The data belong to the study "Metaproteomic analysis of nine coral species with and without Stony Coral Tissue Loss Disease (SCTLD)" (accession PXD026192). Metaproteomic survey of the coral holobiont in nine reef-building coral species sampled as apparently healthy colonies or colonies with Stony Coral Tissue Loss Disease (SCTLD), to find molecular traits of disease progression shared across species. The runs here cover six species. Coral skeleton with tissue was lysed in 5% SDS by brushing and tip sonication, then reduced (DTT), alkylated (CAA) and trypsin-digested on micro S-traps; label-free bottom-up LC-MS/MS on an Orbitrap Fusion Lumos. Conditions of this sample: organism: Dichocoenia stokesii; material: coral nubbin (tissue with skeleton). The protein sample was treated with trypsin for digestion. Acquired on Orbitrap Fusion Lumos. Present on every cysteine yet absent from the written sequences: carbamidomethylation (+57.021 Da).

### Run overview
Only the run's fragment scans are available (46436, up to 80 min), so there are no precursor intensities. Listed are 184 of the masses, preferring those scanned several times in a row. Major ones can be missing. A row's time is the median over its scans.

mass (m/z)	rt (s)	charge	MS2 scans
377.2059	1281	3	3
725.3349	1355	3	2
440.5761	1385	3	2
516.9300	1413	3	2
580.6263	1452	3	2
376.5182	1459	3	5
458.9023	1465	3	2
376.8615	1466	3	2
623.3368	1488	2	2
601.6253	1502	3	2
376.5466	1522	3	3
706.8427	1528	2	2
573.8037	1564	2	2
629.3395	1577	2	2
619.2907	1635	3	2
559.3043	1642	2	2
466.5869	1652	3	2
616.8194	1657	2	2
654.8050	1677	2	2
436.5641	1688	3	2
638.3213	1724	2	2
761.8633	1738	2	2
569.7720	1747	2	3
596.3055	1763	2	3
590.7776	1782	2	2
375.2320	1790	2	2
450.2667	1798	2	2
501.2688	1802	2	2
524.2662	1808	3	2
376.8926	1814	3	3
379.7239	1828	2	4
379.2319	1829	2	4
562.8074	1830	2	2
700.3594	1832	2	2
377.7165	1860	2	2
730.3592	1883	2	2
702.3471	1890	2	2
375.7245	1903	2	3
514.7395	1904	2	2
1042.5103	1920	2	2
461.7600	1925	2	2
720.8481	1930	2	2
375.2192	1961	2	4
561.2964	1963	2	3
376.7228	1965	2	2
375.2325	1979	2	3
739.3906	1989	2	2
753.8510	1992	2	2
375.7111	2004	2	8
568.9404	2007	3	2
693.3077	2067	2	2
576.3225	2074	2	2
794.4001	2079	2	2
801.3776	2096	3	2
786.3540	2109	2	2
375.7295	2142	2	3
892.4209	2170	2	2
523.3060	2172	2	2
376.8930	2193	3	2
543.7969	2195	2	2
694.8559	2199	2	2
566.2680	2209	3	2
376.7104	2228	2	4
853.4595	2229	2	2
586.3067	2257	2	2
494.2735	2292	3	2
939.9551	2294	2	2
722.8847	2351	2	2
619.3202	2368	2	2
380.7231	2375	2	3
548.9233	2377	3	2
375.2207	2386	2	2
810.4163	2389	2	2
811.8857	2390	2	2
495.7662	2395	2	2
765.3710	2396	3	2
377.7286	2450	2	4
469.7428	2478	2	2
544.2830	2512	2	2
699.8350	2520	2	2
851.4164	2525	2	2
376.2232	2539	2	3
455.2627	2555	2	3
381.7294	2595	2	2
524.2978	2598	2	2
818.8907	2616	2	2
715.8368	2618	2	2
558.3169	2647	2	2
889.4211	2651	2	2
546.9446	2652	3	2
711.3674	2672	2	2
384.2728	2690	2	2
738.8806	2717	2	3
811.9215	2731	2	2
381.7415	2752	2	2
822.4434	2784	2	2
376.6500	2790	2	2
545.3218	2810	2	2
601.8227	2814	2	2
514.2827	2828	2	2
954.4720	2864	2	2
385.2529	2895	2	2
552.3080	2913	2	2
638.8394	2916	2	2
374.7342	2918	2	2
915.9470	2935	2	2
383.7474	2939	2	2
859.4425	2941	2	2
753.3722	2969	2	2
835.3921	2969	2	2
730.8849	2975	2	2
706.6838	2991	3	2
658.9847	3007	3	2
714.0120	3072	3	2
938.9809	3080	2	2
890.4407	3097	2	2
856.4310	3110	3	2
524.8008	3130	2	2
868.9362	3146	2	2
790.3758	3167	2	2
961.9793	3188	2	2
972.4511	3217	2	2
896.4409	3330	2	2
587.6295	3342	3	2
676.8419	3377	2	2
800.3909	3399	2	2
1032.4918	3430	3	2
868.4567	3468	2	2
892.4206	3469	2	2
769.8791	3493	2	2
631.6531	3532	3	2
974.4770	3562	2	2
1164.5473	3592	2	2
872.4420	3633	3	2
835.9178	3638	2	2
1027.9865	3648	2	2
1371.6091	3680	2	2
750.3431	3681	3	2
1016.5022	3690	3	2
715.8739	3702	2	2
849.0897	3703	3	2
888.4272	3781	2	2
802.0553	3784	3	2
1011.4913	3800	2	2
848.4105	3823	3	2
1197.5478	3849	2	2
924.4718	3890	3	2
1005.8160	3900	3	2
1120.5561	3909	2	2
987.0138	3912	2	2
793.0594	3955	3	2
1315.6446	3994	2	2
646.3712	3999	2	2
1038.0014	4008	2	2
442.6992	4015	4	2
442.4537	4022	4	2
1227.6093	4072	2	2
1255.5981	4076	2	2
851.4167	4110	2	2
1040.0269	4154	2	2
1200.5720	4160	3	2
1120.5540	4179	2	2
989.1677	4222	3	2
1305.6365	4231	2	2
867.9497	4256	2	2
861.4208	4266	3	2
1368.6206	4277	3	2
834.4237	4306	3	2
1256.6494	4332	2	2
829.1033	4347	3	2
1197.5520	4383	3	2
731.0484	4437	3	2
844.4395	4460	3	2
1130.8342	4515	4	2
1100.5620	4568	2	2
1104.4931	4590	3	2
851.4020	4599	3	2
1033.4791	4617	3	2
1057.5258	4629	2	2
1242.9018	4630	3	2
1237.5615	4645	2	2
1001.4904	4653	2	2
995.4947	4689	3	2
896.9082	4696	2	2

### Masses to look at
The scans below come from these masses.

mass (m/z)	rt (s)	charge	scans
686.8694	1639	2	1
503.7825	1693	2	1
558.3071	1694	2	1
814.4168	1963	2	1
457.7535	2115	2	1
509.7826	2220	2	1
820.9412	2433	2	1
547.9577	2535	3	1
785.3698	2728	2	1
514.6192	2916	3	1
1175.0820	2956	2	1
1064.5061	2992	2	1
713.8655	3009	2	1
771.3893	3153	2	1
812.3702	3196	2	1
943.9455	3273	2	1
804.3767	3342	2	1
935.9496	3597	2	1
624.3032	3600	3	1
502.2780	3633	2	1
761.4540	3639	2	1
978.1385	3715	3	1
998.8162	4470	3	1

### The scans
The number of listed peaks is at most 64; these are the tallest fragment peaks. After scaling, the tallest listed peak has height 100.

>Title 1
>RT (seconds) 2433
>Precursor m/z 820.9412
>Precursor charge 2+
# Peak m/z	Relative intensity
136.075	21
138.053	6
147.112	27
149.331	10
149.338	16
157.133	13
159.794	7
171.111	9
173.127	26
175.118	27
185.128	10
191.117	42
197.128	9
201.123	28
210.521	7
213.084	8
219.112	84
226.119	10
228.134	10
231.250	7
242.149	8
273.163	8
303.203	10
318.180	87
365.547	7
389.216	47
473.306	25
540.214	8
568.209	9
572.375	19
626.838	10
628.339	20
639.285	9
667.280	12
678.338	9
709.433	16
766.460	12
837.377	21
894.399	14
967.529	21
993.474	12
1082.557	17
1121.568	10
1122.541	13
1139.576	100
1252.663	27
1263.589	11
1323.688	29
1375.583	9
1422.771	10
Rank 1: AFVAIGDSNGHVGLGVK [near certain]
Assignments: y12 (1139.58), b3 (318.18), b2 (219.11), b4 (389.22), a2 (191.12), y14 (1323.69), y13 (1252.66), y1 (147.11), y5 (473.31), y10 (967.53), y6 (572.38), y11 (1082.56), y7 (709.43), y12-NH3 (1122.54), internal-AI-CO (157.13), y8 (766.46), y3 (303.20), internal-AI (185.13), y12-H2O (1121.57), y15 (1422.77), internal-GLG (228.13), y13 2+ (626.84), internal-VA (171.11), internal-AIG (242.15)

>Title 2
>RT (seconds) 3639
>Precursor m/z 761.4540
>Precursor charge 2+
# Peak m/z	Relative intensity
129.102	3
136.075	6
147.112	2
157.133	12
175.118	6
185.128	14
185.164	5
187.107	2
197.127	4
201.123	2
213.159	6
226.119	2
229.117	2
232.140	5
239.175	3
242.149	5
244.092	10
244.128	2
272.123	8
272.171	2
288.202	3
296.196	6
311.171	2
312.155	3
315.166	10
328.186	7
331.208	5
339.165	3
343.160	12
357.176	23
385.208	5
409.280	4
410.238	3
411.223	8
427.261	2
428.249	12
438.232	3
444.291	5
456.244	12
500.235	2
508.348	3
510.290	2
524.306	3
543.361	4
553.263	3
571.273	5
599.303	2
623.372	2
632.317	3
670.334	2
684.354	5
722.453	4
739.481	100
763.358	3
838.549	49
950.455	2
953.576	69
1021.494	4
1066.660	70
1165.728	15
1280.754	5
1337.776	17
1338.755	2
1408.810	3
Rank 1: LAGDVLDVPVVIVGR [near certain]
Assignments: y7 (739.48), y10 (1066.66), y9 (953.58), y8 (838.55), b4 (357.18), y13 (1337.78), y11 (1165.73), b2 (185.13), a5 (428.25), a2 (157.13), internal-AGDV (343.16), b5 (456.24), internal-AGD (244.09), internal-GDV (272.12), internal-DVPV (411.22), internal-DVL (328.19), internal-VPV (296.20), internal-VL (213.16), y1 (175.12), internal-VL-CO (185.16), y3 (331.21), y2 (232.14), y4 (444.29), b7 (684.35), b3 (242.15), internal-GDVL (385.21), y12 (1280.75), internal-PVVI (409.28), y5 (543.36), internal-VP (197.13), y7-NH3 (722.45), internal-PVVIV (508.35), y14 (1408.81), internal-DVP (312.16), b4-H2O (339.17), b5-H2O (438.23), internal-LD-CO (201.12), internal-LD (229.12), y4-NH3 (427.26)

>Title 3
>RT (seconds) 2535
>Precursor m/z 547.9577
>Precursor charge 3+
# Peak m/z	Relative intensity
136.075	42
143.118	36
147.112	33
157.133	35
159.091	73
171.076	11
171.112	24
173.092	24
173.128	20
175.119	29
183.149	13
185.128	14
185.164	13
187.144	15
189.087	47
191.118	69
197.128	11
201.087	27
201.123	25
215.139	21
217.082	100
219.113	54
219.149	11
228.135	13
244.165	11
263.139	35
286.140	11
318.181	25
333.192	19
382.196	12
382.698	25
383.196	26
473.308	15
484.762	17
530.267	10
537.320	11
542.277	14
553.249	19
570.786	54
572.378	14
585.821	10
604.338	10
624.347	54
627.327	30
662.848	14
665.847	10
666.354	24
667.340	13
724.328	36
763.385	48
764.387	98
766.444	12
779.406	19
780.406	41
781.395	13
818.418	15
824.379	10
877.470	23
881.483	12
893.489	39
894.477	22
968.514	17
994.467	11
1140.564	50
Against scan 1, this peptide measures about 0.98 Da heavier. Shared peaks include scan 1's b2, b3, y1, y5 and y6. Shifted by that mass, divided by the ion's charge: scan 1's y10 to 968.51, y12 to 1140.56, y13 2+ to 627.33.
Rank 1: AFVAIGDSN(deam)GHVGLGVK [near certain]
Assignments: a2 (191.12), y12 2+ (570.79), b2 (219.11), y12 (1140.56), y1 (147.11), y13 2+ (627.33), b3 (318.18), y10 2+ (484.76), y10 (968.51), y5 (473.31), y6 (572.38), y14 2+ (662.85), y11 2+ (542.28), internal-GLG (228.14), y9 (881.48), internal-IGD (286.14)

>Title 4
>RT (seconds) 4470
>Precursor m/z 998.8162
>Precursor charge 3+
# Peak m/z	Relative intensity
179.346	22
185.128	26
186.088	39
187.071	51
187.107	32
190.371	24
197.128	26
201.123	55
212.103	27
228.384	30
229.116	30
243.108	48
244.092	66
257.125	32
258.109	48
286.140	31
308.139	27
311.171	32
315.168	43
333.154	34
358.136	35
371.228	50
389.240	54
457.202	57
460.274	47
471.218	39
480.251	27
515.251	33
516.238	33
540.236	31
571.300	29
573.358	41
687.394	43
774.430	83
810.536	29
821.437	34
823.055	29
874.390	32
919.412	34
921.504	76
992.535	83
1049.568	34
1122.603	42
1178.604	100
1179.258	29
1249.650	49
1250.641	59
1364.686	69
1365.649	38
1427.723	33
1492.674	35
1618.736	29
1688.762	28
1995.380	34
Rank 1: GGQELGDESLFGQALQDAGEAFSNLAEIK [very likely]
Assignments: y11 (1178.60), y7 (774.43), y9 (992.54), y8 (921.50), y13 (1364.69), internal-DAG (244.09), y3 (389.24), y3-H2O (371.23), y12 (1249.65), b3 (243.11), internal-AGE (258.11), y4 (460.27), y6 (687.39), y5 (573.36), internal-FGQ (333.15), internal-GQA (257.13), internal-LGD (286.14)

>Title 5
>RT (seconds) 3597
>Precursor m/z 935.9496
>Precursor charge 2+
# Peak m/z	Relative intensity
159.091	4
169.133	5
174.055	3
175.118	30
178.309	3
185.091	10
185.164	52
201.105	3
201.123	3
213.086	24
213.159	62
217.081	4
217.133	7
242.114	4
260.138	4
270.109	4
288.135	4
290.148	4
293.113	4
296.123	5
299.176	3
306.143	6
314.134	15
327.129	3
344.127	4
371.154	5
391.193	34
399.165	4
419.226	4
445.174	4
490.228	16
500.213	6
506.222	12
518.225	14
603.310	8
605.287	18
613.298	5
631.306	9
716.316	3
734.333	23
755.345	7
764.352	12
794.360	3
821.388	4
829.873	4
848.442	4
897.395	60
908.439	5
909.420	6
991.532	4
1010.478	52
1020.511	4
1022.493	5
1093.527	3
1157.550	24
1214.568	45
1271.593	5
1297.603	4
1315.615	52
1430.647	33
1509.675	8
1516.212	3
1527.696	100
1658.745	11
Rank 1: unassigned

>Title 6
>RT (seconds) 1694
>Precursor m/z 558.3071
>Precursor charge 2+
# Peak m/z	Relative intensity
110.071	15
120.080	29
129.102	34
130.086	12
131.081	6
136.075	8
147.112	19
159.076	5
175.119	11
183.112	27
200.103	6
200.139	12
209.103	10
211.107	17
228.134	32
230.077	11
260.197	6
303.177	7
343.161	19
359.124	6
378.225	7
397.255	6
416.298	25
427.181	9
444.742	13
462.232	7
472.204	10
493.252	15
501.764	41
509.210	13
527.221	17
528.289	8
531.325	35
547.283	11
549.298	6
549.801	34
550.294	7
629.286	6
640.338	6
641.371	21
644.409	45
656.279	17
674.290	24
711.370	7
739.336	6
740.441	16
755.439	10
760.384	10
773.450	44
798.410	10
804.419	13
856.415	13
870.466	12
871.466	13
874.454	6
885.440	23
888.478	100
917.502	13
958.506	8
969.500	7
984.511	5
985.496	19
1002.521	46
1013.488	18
Rank 1: LNDELDRLK [near certain]
Assignments: y7 (888.48), y8 (1002.52), y5 (644.41), y6 (773.45), y8 2+ (501.76), y4 (531.33), y1-H2O (129.10), b2 (228.13), y3 (416.30), y1 (147.11), b3 (343.16), y8-NH3 (985.50), b2-NH3 (211.11), y8-NH3 2+ (493.25), b7 (856.42), y7 2+ (444.74), y1-NH3 (130.09), a2 (200.14), y7-H2O (870.47), internal-ND (230.08), b4 (472.20), y6-H2O (755.44), b8 (969.50), y6-H2O 2+ (378.23), y2 (260.20), parent-H2O 2+ (549.30), y8-H2O (984.51)

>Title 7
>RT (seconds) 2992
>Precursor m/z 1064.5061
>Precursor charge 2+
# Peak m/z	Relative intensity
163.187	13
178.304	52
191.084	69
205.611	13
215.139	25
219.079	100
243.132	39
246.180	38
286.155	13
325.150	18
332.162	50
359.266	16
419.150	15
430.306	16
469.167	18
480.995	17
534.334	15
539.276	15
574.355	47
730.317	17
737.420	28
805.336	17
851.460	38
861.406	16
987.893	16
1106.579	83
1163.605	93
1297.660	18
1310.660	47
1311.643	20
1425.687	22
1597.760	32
Rank 1: TMIDAGNDFGPGTNYGSALVK [near certain]
Assignments: y12 (1163.61), y11 (1106.58), y13 (1310.66), y6 (574.36), y8 (851.46), y2 (246.18), y7 (737.42), y14 (1425.69), y4 (430.31), y3 (359.27)

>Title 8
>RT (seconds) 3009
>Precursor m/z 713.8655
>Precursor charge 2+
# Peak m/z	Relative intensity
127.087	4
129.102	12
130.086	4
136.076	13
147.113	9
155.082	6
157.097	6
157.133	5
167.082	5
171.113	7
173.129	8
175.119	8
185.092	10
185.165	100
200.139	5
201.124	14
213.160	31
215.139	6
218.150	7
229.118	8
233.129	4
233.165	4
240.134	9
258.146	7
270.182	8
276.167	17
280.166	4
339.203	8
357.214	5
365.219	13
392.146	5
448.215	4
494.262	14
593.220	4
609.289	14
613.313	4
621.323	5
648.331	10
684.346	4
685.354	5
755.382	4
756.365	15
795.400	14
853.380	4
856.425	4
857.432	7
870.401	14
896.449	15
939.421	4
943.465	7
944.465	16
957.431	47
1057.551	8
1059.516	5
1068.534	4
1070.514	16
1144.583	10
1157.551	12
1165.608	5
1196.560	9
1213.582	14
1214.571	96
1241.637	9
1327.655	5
Rank 1: VIGSLSNFDEFAK [toss-up]; else VLGSLSNFDEFAK [toss-up]
The I/L forms fit the peaks equally well.
Assignments for the leading candidate: a2 (185.17), y11 (1214.57), y8 (957.43), b2 (213.16), y9 (1070.51), y4 (494.26), y5 (609.29), y2-NH3 (201.12), y7 (870.40), y3 (365.22), y1-H2O (129.10), y10 (1157.55), internal-IGS-H2O (240.13), y11-H2O (1196.56), y1 (147.11), b3 (270.18), b4-H2O (339.20), internal-IGS (258.15), internal-IG (171.11), y2 (218.15), b4 (357.21), internal-FDE (392.15), y2-H2O (200.14), y12 (1327.66), y1-NH3 (130.09), y7-NH3 (853.38), y8-H2O (939.42)

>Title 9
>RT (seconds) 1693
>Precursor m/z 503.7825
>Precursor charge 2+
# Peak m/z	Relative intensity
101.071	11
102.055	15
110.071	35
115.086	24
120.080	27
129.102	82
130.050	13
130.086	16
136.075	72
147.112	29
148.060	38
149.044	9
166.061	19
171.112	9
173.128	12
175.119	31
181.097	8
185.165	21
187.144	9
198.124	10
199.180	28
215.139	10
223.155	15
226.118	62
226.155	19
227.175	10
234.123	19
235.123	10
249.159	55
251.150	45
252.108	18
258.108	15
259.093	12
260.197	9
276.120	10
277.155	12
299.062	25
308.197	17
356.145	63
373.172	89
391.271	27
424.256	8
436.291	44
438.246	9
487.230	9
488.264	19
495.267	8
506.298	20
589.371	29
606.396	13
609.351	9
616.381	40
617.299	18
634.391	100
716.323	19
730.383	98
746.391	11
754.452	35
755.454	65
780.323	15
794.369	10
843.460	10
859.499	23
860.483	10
Rank 1: KPPLPTPQE [near certain]
Assignments: b6 (634.39), y3 (373.17), y3-NH3 (356.15), b4 (436.29), b6-H2O (616.38), y1 (148.06), b8 (859.50), internal-PPLPT (506.30), b2 (226.16), internal-PPL (308.20), imm E (102.06), y2-H2O (258.11), y1-H2O (130.05), a6 (606.40), y2-NH3 (259.09), imm Q (101.07), y2 (276.12), parent-NH3 2+ (495.27)

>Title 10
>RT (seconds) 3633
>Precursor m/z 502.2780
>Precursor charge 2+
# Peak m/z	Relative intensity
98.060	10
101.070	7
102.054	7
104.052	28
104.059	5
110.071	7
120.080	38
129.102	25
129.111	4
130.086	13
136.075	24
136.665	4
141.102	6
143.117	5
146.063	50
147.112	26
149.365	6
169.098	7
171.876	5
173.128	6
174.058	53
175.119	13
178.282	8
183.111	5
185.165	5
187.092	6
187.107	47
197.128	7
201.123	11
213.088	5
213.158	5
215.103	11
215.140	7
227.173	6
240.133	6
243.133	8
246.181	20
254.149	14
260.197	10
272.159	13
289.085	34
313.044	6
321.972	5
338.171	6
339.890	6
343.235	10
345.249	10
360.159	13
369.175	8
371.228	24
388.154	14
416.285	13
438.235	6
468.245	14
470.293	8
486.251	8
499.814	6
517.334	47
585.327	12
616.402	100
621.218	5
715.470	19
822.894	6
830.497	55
Rank 1: (ac)-MDVVTAVVK [near certain]
Assignments: y6 (616.40), y8 (830.50), b1 (174.06), a1 (146.06), y5 (517.33), internal-DV-CO (187.11), b2 (289.09), imm M (104.05), y1 (147.11), y1-H2O (129.10), internal-VVTA (371.23), y2 (246.18), y7 (715.47), internal-VTA-H2O (254.15), b3 (388.15), y4 (416.29), internal-VTA (272.16), y1-NH3 (130.09), a3 (360.16), internal-DV (215.10), internal-VT (201.12), y3 (345.25), internal-VT-CO (173.13), internal-VT-H2O (183.11)

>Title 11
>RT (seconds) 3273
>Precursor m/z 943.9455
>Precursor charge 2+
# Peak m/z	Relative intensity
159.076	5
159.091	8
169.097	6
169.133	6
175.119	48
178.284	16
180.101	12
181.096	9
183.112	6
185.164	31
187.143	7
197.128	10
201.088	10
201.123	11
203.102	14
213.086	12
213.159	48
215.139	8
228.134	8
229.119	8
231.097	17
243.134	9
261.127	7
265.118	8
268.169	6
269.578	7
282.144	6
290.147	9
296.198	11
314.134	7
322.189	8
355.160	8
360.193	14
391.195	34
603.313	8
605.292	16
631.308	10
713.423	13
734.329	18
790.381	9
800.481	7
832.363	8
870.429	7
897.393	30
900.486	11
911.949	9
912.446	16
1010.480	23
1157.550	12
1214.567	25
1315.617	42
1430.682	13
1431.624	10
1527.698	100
Rank 1: no peptide assigned

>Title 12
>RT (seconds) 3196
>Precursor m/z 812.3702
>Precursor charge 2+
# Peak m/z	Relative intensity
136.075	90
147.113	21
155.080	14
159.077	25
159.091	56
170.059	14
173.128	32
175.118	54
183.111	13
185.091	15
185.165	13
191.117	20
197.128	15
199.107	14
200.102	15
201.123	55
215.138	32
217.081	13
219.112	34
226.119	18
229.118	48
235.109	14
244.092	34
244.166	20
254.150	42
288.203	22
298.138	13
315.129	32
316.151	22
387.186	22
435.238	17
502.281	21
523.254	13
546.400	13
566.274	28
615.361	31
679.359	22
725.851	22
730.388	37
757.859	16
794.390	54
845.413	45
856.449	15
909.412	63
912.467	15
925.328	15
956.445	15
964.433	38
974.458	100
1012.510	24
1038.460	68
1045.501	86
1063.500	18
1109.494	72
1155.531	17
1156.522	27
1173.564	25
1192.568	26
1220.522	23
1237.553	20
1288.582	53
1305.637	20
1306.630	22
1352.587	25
Rank 1: ASLDQAEDDIMM(ox)LR [very likely]; else ASLDQAEDDIM(ox)MLR [long shot]
The fragments leave the site open.
Assignments for the leading candidate: y8-CH4SO (974.46), y9-CH4SO (1045.50), y9 (1109.49), y8 (1038.46), y7 (909.41), y1 (175.12), y6 (794.39), y11-CH4SO (1288.58), y7-CH4SO (845.41), b3-H2O (254.15), y6-CH4SO (730.39), internal-DQA (315.13), y5-CH4SO (615.36), y4 (566.27), y11 (1352.59), b2 (159.08), y10-NH3 (1220.52), internal-SLD (316.15), y2 (288.20), b4 (387.19), y5 (679.36), y4-CH4SO (502.28), y10 (1237.55), a3 (244.17), y3 (435.24), internal-SLD-H2O (298.14)

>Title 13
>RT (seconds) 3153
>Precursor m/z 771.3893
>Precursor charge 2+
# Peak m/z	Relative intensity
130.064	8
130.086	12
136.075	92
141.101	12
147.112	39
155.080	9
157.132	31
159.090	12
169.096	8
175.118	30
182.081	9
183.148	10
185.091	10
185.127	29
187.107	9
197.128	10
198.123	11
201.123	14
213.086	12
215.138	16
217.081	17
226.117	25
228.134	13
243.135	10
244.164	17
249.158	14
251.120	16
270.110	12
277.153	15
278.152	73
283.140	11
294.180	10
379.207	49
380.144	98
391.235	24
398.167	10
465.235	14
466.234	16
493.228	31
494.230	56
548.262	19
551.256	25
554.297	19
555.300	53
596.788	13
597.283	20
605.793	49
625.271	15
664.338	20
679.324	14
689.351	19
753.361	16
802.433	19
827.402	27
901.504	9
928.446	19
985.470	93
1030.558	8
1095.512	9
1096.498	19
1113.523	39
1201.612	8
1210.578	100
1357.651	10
Rank 1: AIFPQGTYIGDGFR [near certain]
Assignments: y11 (1210.58), y9 (985.47), imm Y (136.08), y4 (494.23), y11 2+ (605.79), y3 (379.21), y10 (1113.52), a2 (157.13), y1 (175.12), b2 (185.13), y7 (827.40), internal-PQ (226.12), y5 (551.26), y11-NH3 2+ (597.28), y6 (664.34), y8 (928.45), y10-H2O 2+ (548.26), y10-NH3 (1096.50), internal-YI (277.15), y12 2+ (679.32), internal-YI-CO (249.16), y11-H2O 2+ (596.79), internal-PQ-CO (198.12), internal-PQG (283.14), y12 (1357.65), y10-H2O (1095.51)

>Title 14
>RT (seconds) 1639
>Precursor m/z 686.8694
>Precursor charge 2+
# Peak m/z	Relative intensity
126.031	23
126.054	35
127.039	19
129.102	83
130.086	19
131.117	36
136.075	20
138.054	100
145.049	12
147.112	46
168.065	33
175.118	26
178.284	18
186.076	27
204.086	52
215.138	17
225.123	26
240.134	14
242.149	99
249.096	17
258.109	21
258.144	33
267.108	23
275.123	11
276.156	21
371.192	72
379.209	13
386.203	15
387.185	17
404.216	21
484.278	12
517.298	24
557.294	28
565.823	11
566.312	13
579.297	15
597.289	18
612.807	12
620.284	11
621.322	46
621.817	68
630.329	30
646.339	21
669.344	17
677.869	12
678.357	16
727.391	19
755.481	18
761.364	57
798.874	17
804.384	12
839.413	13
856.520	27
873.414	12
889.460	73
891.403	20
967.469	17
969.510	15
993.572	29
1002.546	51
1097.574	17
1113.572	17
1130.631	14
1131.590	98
Rank 1: IQELKDEIEQK [likely]; else IQELKDEIQEK [long shot]
Two adjacent residues could be the other way round.
Assignments for the leading candidate: b2 (242.15), y9 (1131.59), y1-H2O (129.10), y7 (889.46), b3 (371.19), y10-NH3 2+ (621.82), y6 (761.36), y8 (1002.55), y1 (147.11), y10-H2O 2+ (621.32), y2-NH3 (258.14), y10 2+ (630.33), y9-H2O 2+ (557.29), b2-NH3 (225.12), y4 (517.30), y3 (404.22), y5 (646.34), internal-QE (258.11), b6 (727.39), y1-NH3 (130.09), y9-H2O (1113.57), y3-NH3 (387.19), parent-NH3 2+ (678.36), y3-H2O (386.20), b8 (969.51), b7-NH3 (839.41), b4 (484.28), parent-H2O 2+ (677.87)

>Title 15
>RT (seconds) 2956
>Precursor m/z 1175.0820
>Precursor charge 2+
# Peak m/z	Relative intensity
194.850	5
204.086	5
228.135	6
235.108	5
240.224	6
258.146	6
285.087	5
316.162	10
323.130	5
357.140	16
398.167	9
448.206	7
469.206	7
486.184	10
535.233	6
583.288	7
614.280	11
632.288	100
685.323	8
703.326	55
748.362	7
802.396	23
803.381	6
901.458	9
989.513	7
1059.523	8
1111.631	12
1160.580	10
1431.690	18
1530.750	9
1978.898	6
Rank 1: FSVQTNAAVGDVTASVVAPSGDEK [near certain]
Assignments: y6 (632.29), y7 (703.33), y8 (802.40), y15 (1431.69), internal-PSGD (357.14), y6-H2O (614.28), b3-H2O (316.16), internal-PSGDE (486.18), y12 (1160.58), y16 (1530.75), y9 (901.46), y11 (1059.52), y7-H2O (685.32), y4 (448.21), b7 (748.36), y2-H2O (258.15), y5 (535.23), internal-VQ (228.14), b2 (235.11)

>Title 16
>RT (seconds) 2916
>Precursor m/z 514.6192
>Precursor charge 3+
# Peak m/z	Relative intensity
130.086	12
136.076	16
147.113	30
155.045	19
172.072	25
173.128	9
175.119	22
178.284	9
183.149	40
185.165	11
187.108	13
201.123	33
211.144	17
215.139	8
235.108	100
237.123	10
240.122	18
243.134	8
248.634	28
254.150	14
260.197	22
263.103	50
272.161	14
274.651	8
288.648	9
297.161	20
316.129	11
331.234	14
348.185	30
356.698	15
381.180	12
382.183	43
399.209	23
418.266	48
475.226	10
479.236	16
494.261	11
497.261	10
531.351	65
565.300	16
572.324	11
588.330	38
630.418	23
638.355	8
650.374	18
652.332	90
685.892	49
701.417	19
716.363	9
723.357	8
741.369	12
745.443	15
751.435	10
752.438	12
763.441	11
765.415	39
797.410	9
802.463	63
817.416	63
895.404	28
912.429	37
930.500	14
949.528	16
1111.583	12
Rank 1: none found

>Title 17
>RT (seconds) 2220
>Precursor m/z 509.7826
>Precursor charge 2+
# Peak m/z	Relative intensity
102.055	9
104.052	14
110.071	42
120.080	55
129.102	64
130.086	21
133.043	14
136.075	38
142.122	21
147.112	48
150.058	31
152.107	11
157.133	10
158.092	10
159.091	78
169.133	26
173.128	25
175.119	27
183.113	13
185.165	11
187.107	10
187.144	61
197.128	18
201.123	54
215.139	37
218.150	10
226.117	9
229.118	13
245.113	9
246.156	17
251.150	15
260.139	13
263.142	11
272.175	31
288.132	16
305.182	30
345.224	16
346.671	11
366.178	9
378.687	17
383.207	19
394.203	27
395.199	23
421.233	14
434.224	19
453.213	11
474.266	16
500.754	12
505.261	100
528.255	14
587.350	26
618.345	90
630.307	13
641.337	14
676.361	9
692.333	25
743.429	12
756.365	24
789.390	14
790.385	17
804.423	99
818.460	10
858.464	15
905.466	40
Rank 1: LTWIAESAK [near certain]
Assignments: y5 (505.26), y7 (804.42), y6 (618.35), imm W (159.09), y1-H2O (129.10), a2 (187.14), y2-NH3 (201.12), y1 (147.11), y8 (905.47), b2 (215.14), y3 (305.18), y7-NH3 2+ (394.20), y1-NH3 (130.09), y4 (434.22), b3-H2O (383.21), b2-H2O (197.13), internal-TW (288.13), internal-TW-CO (260.14), y2 (218.15), imm E (102.06)

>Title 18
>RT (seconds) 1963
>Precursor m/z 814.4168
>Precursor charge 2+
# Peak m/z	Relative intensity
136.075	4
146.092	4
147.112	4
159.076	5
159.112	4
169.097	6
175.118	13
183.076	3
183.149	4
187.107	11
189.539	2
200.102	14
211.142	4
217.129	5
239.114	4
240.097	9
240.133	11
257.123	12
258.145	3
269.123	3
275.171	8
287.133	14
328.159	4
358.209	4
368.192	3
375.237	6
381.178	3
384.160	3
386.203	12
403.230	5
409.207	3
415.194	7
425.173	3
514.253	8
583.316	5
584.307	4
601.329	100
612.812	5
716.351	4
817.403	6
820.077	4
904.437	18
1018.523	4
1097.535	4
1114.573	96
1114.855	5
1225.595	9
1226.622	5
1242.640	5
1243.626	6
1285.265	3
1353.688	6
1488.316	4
Rank 1: VSAQQPISTDPETVR [near certain]
Assignments: y5 (601.33), y10 (1114.57), y8 (904.44), internal-SAQ (287.13), internal-AQ (200.10), y1 (175.12), b4 (386.20), internal-QQ (257.12), b3-H2O (240.13), b2 (187.11), y11-NH3 (1225.60), b5 (514.25), internal-SAQQ (415.19), b2-H2O (169.10), y7 (817.40), y12-NH3 (1353.69), y3 (375.24), y11-H2O 2+ (612.81), y11 (1242.64), internal-SA (159.08), y5-H2O (583.32), y6 (716.35), a2 (159.11), y10-NH3 (1097.54), internal-AQQ (328.16), internal-PI-CO (183.15), internal-PI (211.14), y3-NH3 (358.21), y5-NH3 (584.31), internal-SAQ-H2O (269.12), y7 2+ (409.21), b3 (258.15), b4-H2O (368.19)

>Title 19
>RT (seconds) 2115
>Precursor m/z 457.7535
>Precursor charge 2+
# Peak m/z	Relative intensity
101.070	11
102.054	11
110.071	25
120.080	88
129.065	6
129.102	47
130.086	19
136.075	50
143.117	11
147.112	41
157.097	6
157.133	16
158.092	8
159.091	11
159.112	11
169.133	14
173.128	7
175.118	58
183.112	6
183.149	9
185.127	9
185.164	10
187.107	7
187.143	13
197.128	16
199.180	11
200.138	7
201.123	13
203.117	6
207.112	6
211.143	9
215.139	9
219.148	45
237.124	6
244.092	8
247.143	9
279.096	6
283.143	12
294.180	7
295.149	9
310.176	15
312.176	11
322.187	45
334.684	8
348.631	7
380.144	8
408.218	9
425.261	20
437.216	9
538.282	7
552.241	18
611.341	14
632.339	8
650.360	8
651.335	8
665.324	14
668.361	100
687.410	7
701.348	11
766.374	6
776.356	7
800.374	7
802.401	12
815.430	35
Rank 1: VFGWIHR [very likely]
Assignments: y5 (668.36), imm F (120.08), y1 (175.12), a2 (219.15), y6 (815.43), imm H (110.07), y3 (425.26), y4 (611.34), imm W (159.09), y2 (312.18), y2-NH3 (295.15), y6 2+ (408.22), b2 (247.14), y5 2+ (334.68), y1-NH3 (158.09), y5-NH3 (651.34)

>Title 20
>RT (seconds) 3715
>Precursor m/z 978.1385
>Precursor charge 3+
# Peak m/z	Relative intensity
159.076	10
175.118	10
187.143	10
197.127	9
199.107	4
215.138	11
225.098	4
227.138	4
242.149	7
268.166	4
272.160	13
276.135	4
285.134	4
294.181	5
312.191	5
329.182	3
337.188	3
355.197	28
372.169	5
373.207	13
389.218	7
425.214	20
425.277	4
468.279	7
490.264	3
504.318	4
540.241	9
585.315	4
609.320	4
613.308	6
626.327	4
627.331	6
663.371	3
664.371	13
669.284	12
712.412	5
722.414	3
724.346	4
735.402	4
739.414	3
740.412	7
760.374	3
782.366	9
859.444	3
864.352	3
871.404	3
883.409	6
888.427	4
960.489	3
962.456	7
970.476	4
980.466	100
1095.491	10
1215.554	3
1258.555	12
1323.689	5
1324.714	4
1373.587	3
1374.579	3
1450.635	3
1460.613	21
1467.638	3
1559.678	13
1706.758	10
Rank 1: SALTIQFIQSHFVSDYDPTIEDSYR [near certain]
Assignments: y8 (980.47), b4-H2O (355.20), y12 (1460.61), y3 (425.21), b3 (272.16), y13 (1559.68), b4 (373.21), y5 (669.28), y10 (1258.56), internal-LT (215.14), b2 (159.08), internal-LT-CO (187.14), y14 (1706.76), y9 (1095.49), y1 (175.12), y6 (782.37), internal-LT-H2O (197.13), y4 (540.24), y8-H2O (962.46), internal-IQ (242.15), internal-IQF (389.22), b5-H2O (468.28), y7 (883.41), internal-PTI-H2O (294.18), internal-PTI (312.19), internal-HF (285.13), internal-QF (276.14), internal-SH (225.10), internal-PT (199.11), y11 isotope (1374.58), y11 (1373.59), y20-NH3 2+ (1215.55), internal-TIQF (490.26), internal-IQS (329.18)

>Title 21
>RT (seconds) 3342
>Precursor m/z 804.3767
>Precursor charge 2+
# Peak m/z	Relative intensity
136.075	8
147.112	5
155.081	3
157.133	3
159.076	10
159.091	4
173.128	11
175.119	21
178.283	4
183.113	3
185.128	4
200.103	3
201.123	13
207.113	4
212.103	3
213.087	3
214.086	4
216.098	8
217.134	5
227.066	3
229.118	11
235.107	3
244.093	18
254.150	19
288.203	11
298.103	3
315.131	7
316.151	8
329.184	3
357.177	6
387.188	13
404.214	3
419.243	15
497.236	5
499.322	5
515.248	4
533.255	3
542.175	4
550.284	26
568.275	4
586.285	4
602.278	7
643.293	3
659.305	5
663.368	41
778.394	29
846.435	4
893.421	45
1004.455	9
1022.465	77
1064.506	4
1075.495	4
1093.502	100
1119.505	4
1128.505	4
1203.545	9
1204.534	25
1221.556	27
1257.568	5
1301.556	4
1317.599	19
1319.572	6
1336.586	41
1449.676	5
Against scan 12, this peptide measures about 15.99 Da lighter. Recurring here: scan 12's b2, b4, y1 and y2. Moved by the same mass: scan 12's y3 to 419.24, y4 to 550.28, y5 to 663.37, y6 to 778.39, y7 to 893.42.
Rank 1: ASLDQAEDDIMMLR [near certain]
Assignments: y9 (1093.50), y8 (1022.47), y7 (893.42), y11 (1336.59), y5 (663.37), y6 (778.39), y10 (1221.56), y4 (550.28), y10-NH3 (1204.53), y1 (175.12), b3-H2O (254.15), internal-DQ (244.09), y3 (419.24), internal-SL (201.12), b4 (387.19), internal-LD (229.12), internal-SL-CO (173.13), y2 (288.20), b2 (159.08), y10-H2O (1203.55), y8-H2O (1004.46), internal-SLD (316.15), internal-DQ-CO (216.10), internal-DQA (315.13), y10-H2O 2+ (602.28), internal-LDQ (357.18), y11-NH3 (1319.57), b5-H2O (497.24), y12 (1449.68), y9-H2O (1075.50), b5 (515.25), b6-H2O (568.28), b6 (586.29), y4-NH3 (533.26), internal-SL-H2O (183.11), internal-QA (200.10)

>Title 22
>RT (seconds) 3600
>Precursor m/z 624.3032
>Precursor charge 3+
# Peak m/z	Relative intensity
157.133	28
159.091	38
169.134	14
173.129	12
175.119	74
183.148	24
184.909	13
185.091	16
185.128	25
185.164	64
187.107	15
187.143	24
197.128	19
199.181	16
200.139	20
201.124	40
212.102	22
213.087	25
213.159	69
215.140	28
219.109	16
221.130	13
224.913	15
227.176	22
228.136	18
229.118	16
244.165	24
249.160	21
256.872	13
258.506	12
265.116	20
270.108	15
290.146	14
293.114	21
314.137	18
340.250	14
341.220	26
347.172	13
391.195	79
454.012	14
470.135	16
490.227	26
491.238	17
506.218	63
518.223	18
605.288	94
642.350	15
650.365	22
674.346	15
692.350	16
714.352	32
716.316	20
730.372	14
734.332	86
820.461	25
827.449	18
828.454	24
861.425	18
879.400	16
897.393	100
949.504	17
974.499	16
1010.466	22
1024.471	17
Rank 1: not identified

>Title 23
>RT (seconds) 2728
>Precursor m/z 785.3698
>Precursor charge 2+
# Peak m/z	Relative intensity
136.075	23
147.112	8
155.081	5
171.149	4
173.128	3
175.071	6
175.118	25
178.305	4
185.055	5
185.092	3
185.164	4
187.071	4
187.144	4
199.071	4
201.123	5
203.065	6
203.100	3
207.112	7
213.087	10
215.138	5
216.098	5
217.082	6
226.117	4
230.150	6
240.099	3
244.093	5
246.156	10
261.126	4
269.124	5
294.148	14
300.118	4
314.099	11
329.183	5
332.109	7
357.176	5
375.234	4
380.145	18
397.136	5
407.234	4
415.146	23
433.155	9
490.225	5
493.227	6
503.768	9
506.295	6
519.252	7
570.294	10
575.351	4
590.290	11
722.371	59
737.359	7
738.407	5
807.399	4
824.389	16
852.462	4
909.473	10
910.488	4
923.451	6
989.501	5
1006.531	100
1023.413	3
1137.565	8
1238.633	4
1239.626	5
Rank 1: DSETMPGNYSLSIR [very likely]
Assignments: y9 (1006.53), y1 (175.12), b4-H2O (415.15), imm Y (136.08), b3-H2O (314.10), y8 (909.47), b4 (433.16), y9 2+ (503.77), y10 (1137.57), b3 (332.11), b2 (203.07), a2 (175.07), internal-SE (217.08), internal-SL (201.12), b2-H2O (185.06), internal-PGN (269.12), y9-NH3 (989.50), y6 (738.41), internal-PG (155.08), internal-SE-H2O (199.07), y7 (852.46), y5 (575.35), y3 (375.23), internal-SL-CO (173.13)

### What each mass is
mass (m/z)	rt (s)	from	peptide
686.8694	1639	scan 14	IQELKDEIEQK (uncertain)
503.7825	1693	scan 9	KPPLPTPQE
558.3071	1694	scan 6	LNDELDRLK
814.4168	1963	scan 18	VSAQQPISTDPETVR
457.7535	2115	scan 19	VFGWIHR
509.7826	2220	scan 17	LTWIAESAK
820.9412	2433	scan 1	AFVAIGDSNGHVGLGVK
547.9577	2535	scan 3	AFVAIGDSN(deam)GHVGLGVK
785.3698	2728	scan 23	DSETMPGNYSLSIR
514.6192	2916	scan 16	unassigned
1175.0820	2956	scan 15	FSVQTNAAVGDVTASVVAPSGDEK
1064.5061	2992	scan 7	TMIDAGNDFGPGTNYGSALVK
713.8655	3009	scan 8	VIGSLSNFDEFAK (I or L uncertain)
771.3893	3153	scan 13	AIFPQGTYIGDGFR
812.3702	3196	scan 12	ASLDQAEDDIMM(ox)LR (site uncertain)
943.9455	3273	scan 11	unassigned
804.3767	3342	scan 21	ASLDQAEDDIMMLR
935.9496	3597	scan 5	unassigned
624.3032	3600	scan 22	unassigned
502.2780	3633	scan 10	(ac)-MDVVTAVVK
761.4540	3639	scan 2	LAGDVLDVPVVIVGR
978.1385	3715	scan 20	SALTIQFIQSHFVSDYDPTIEDSYR
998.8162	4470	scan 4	GGQELGDESLFGQALQDAGEAFSNLAEIK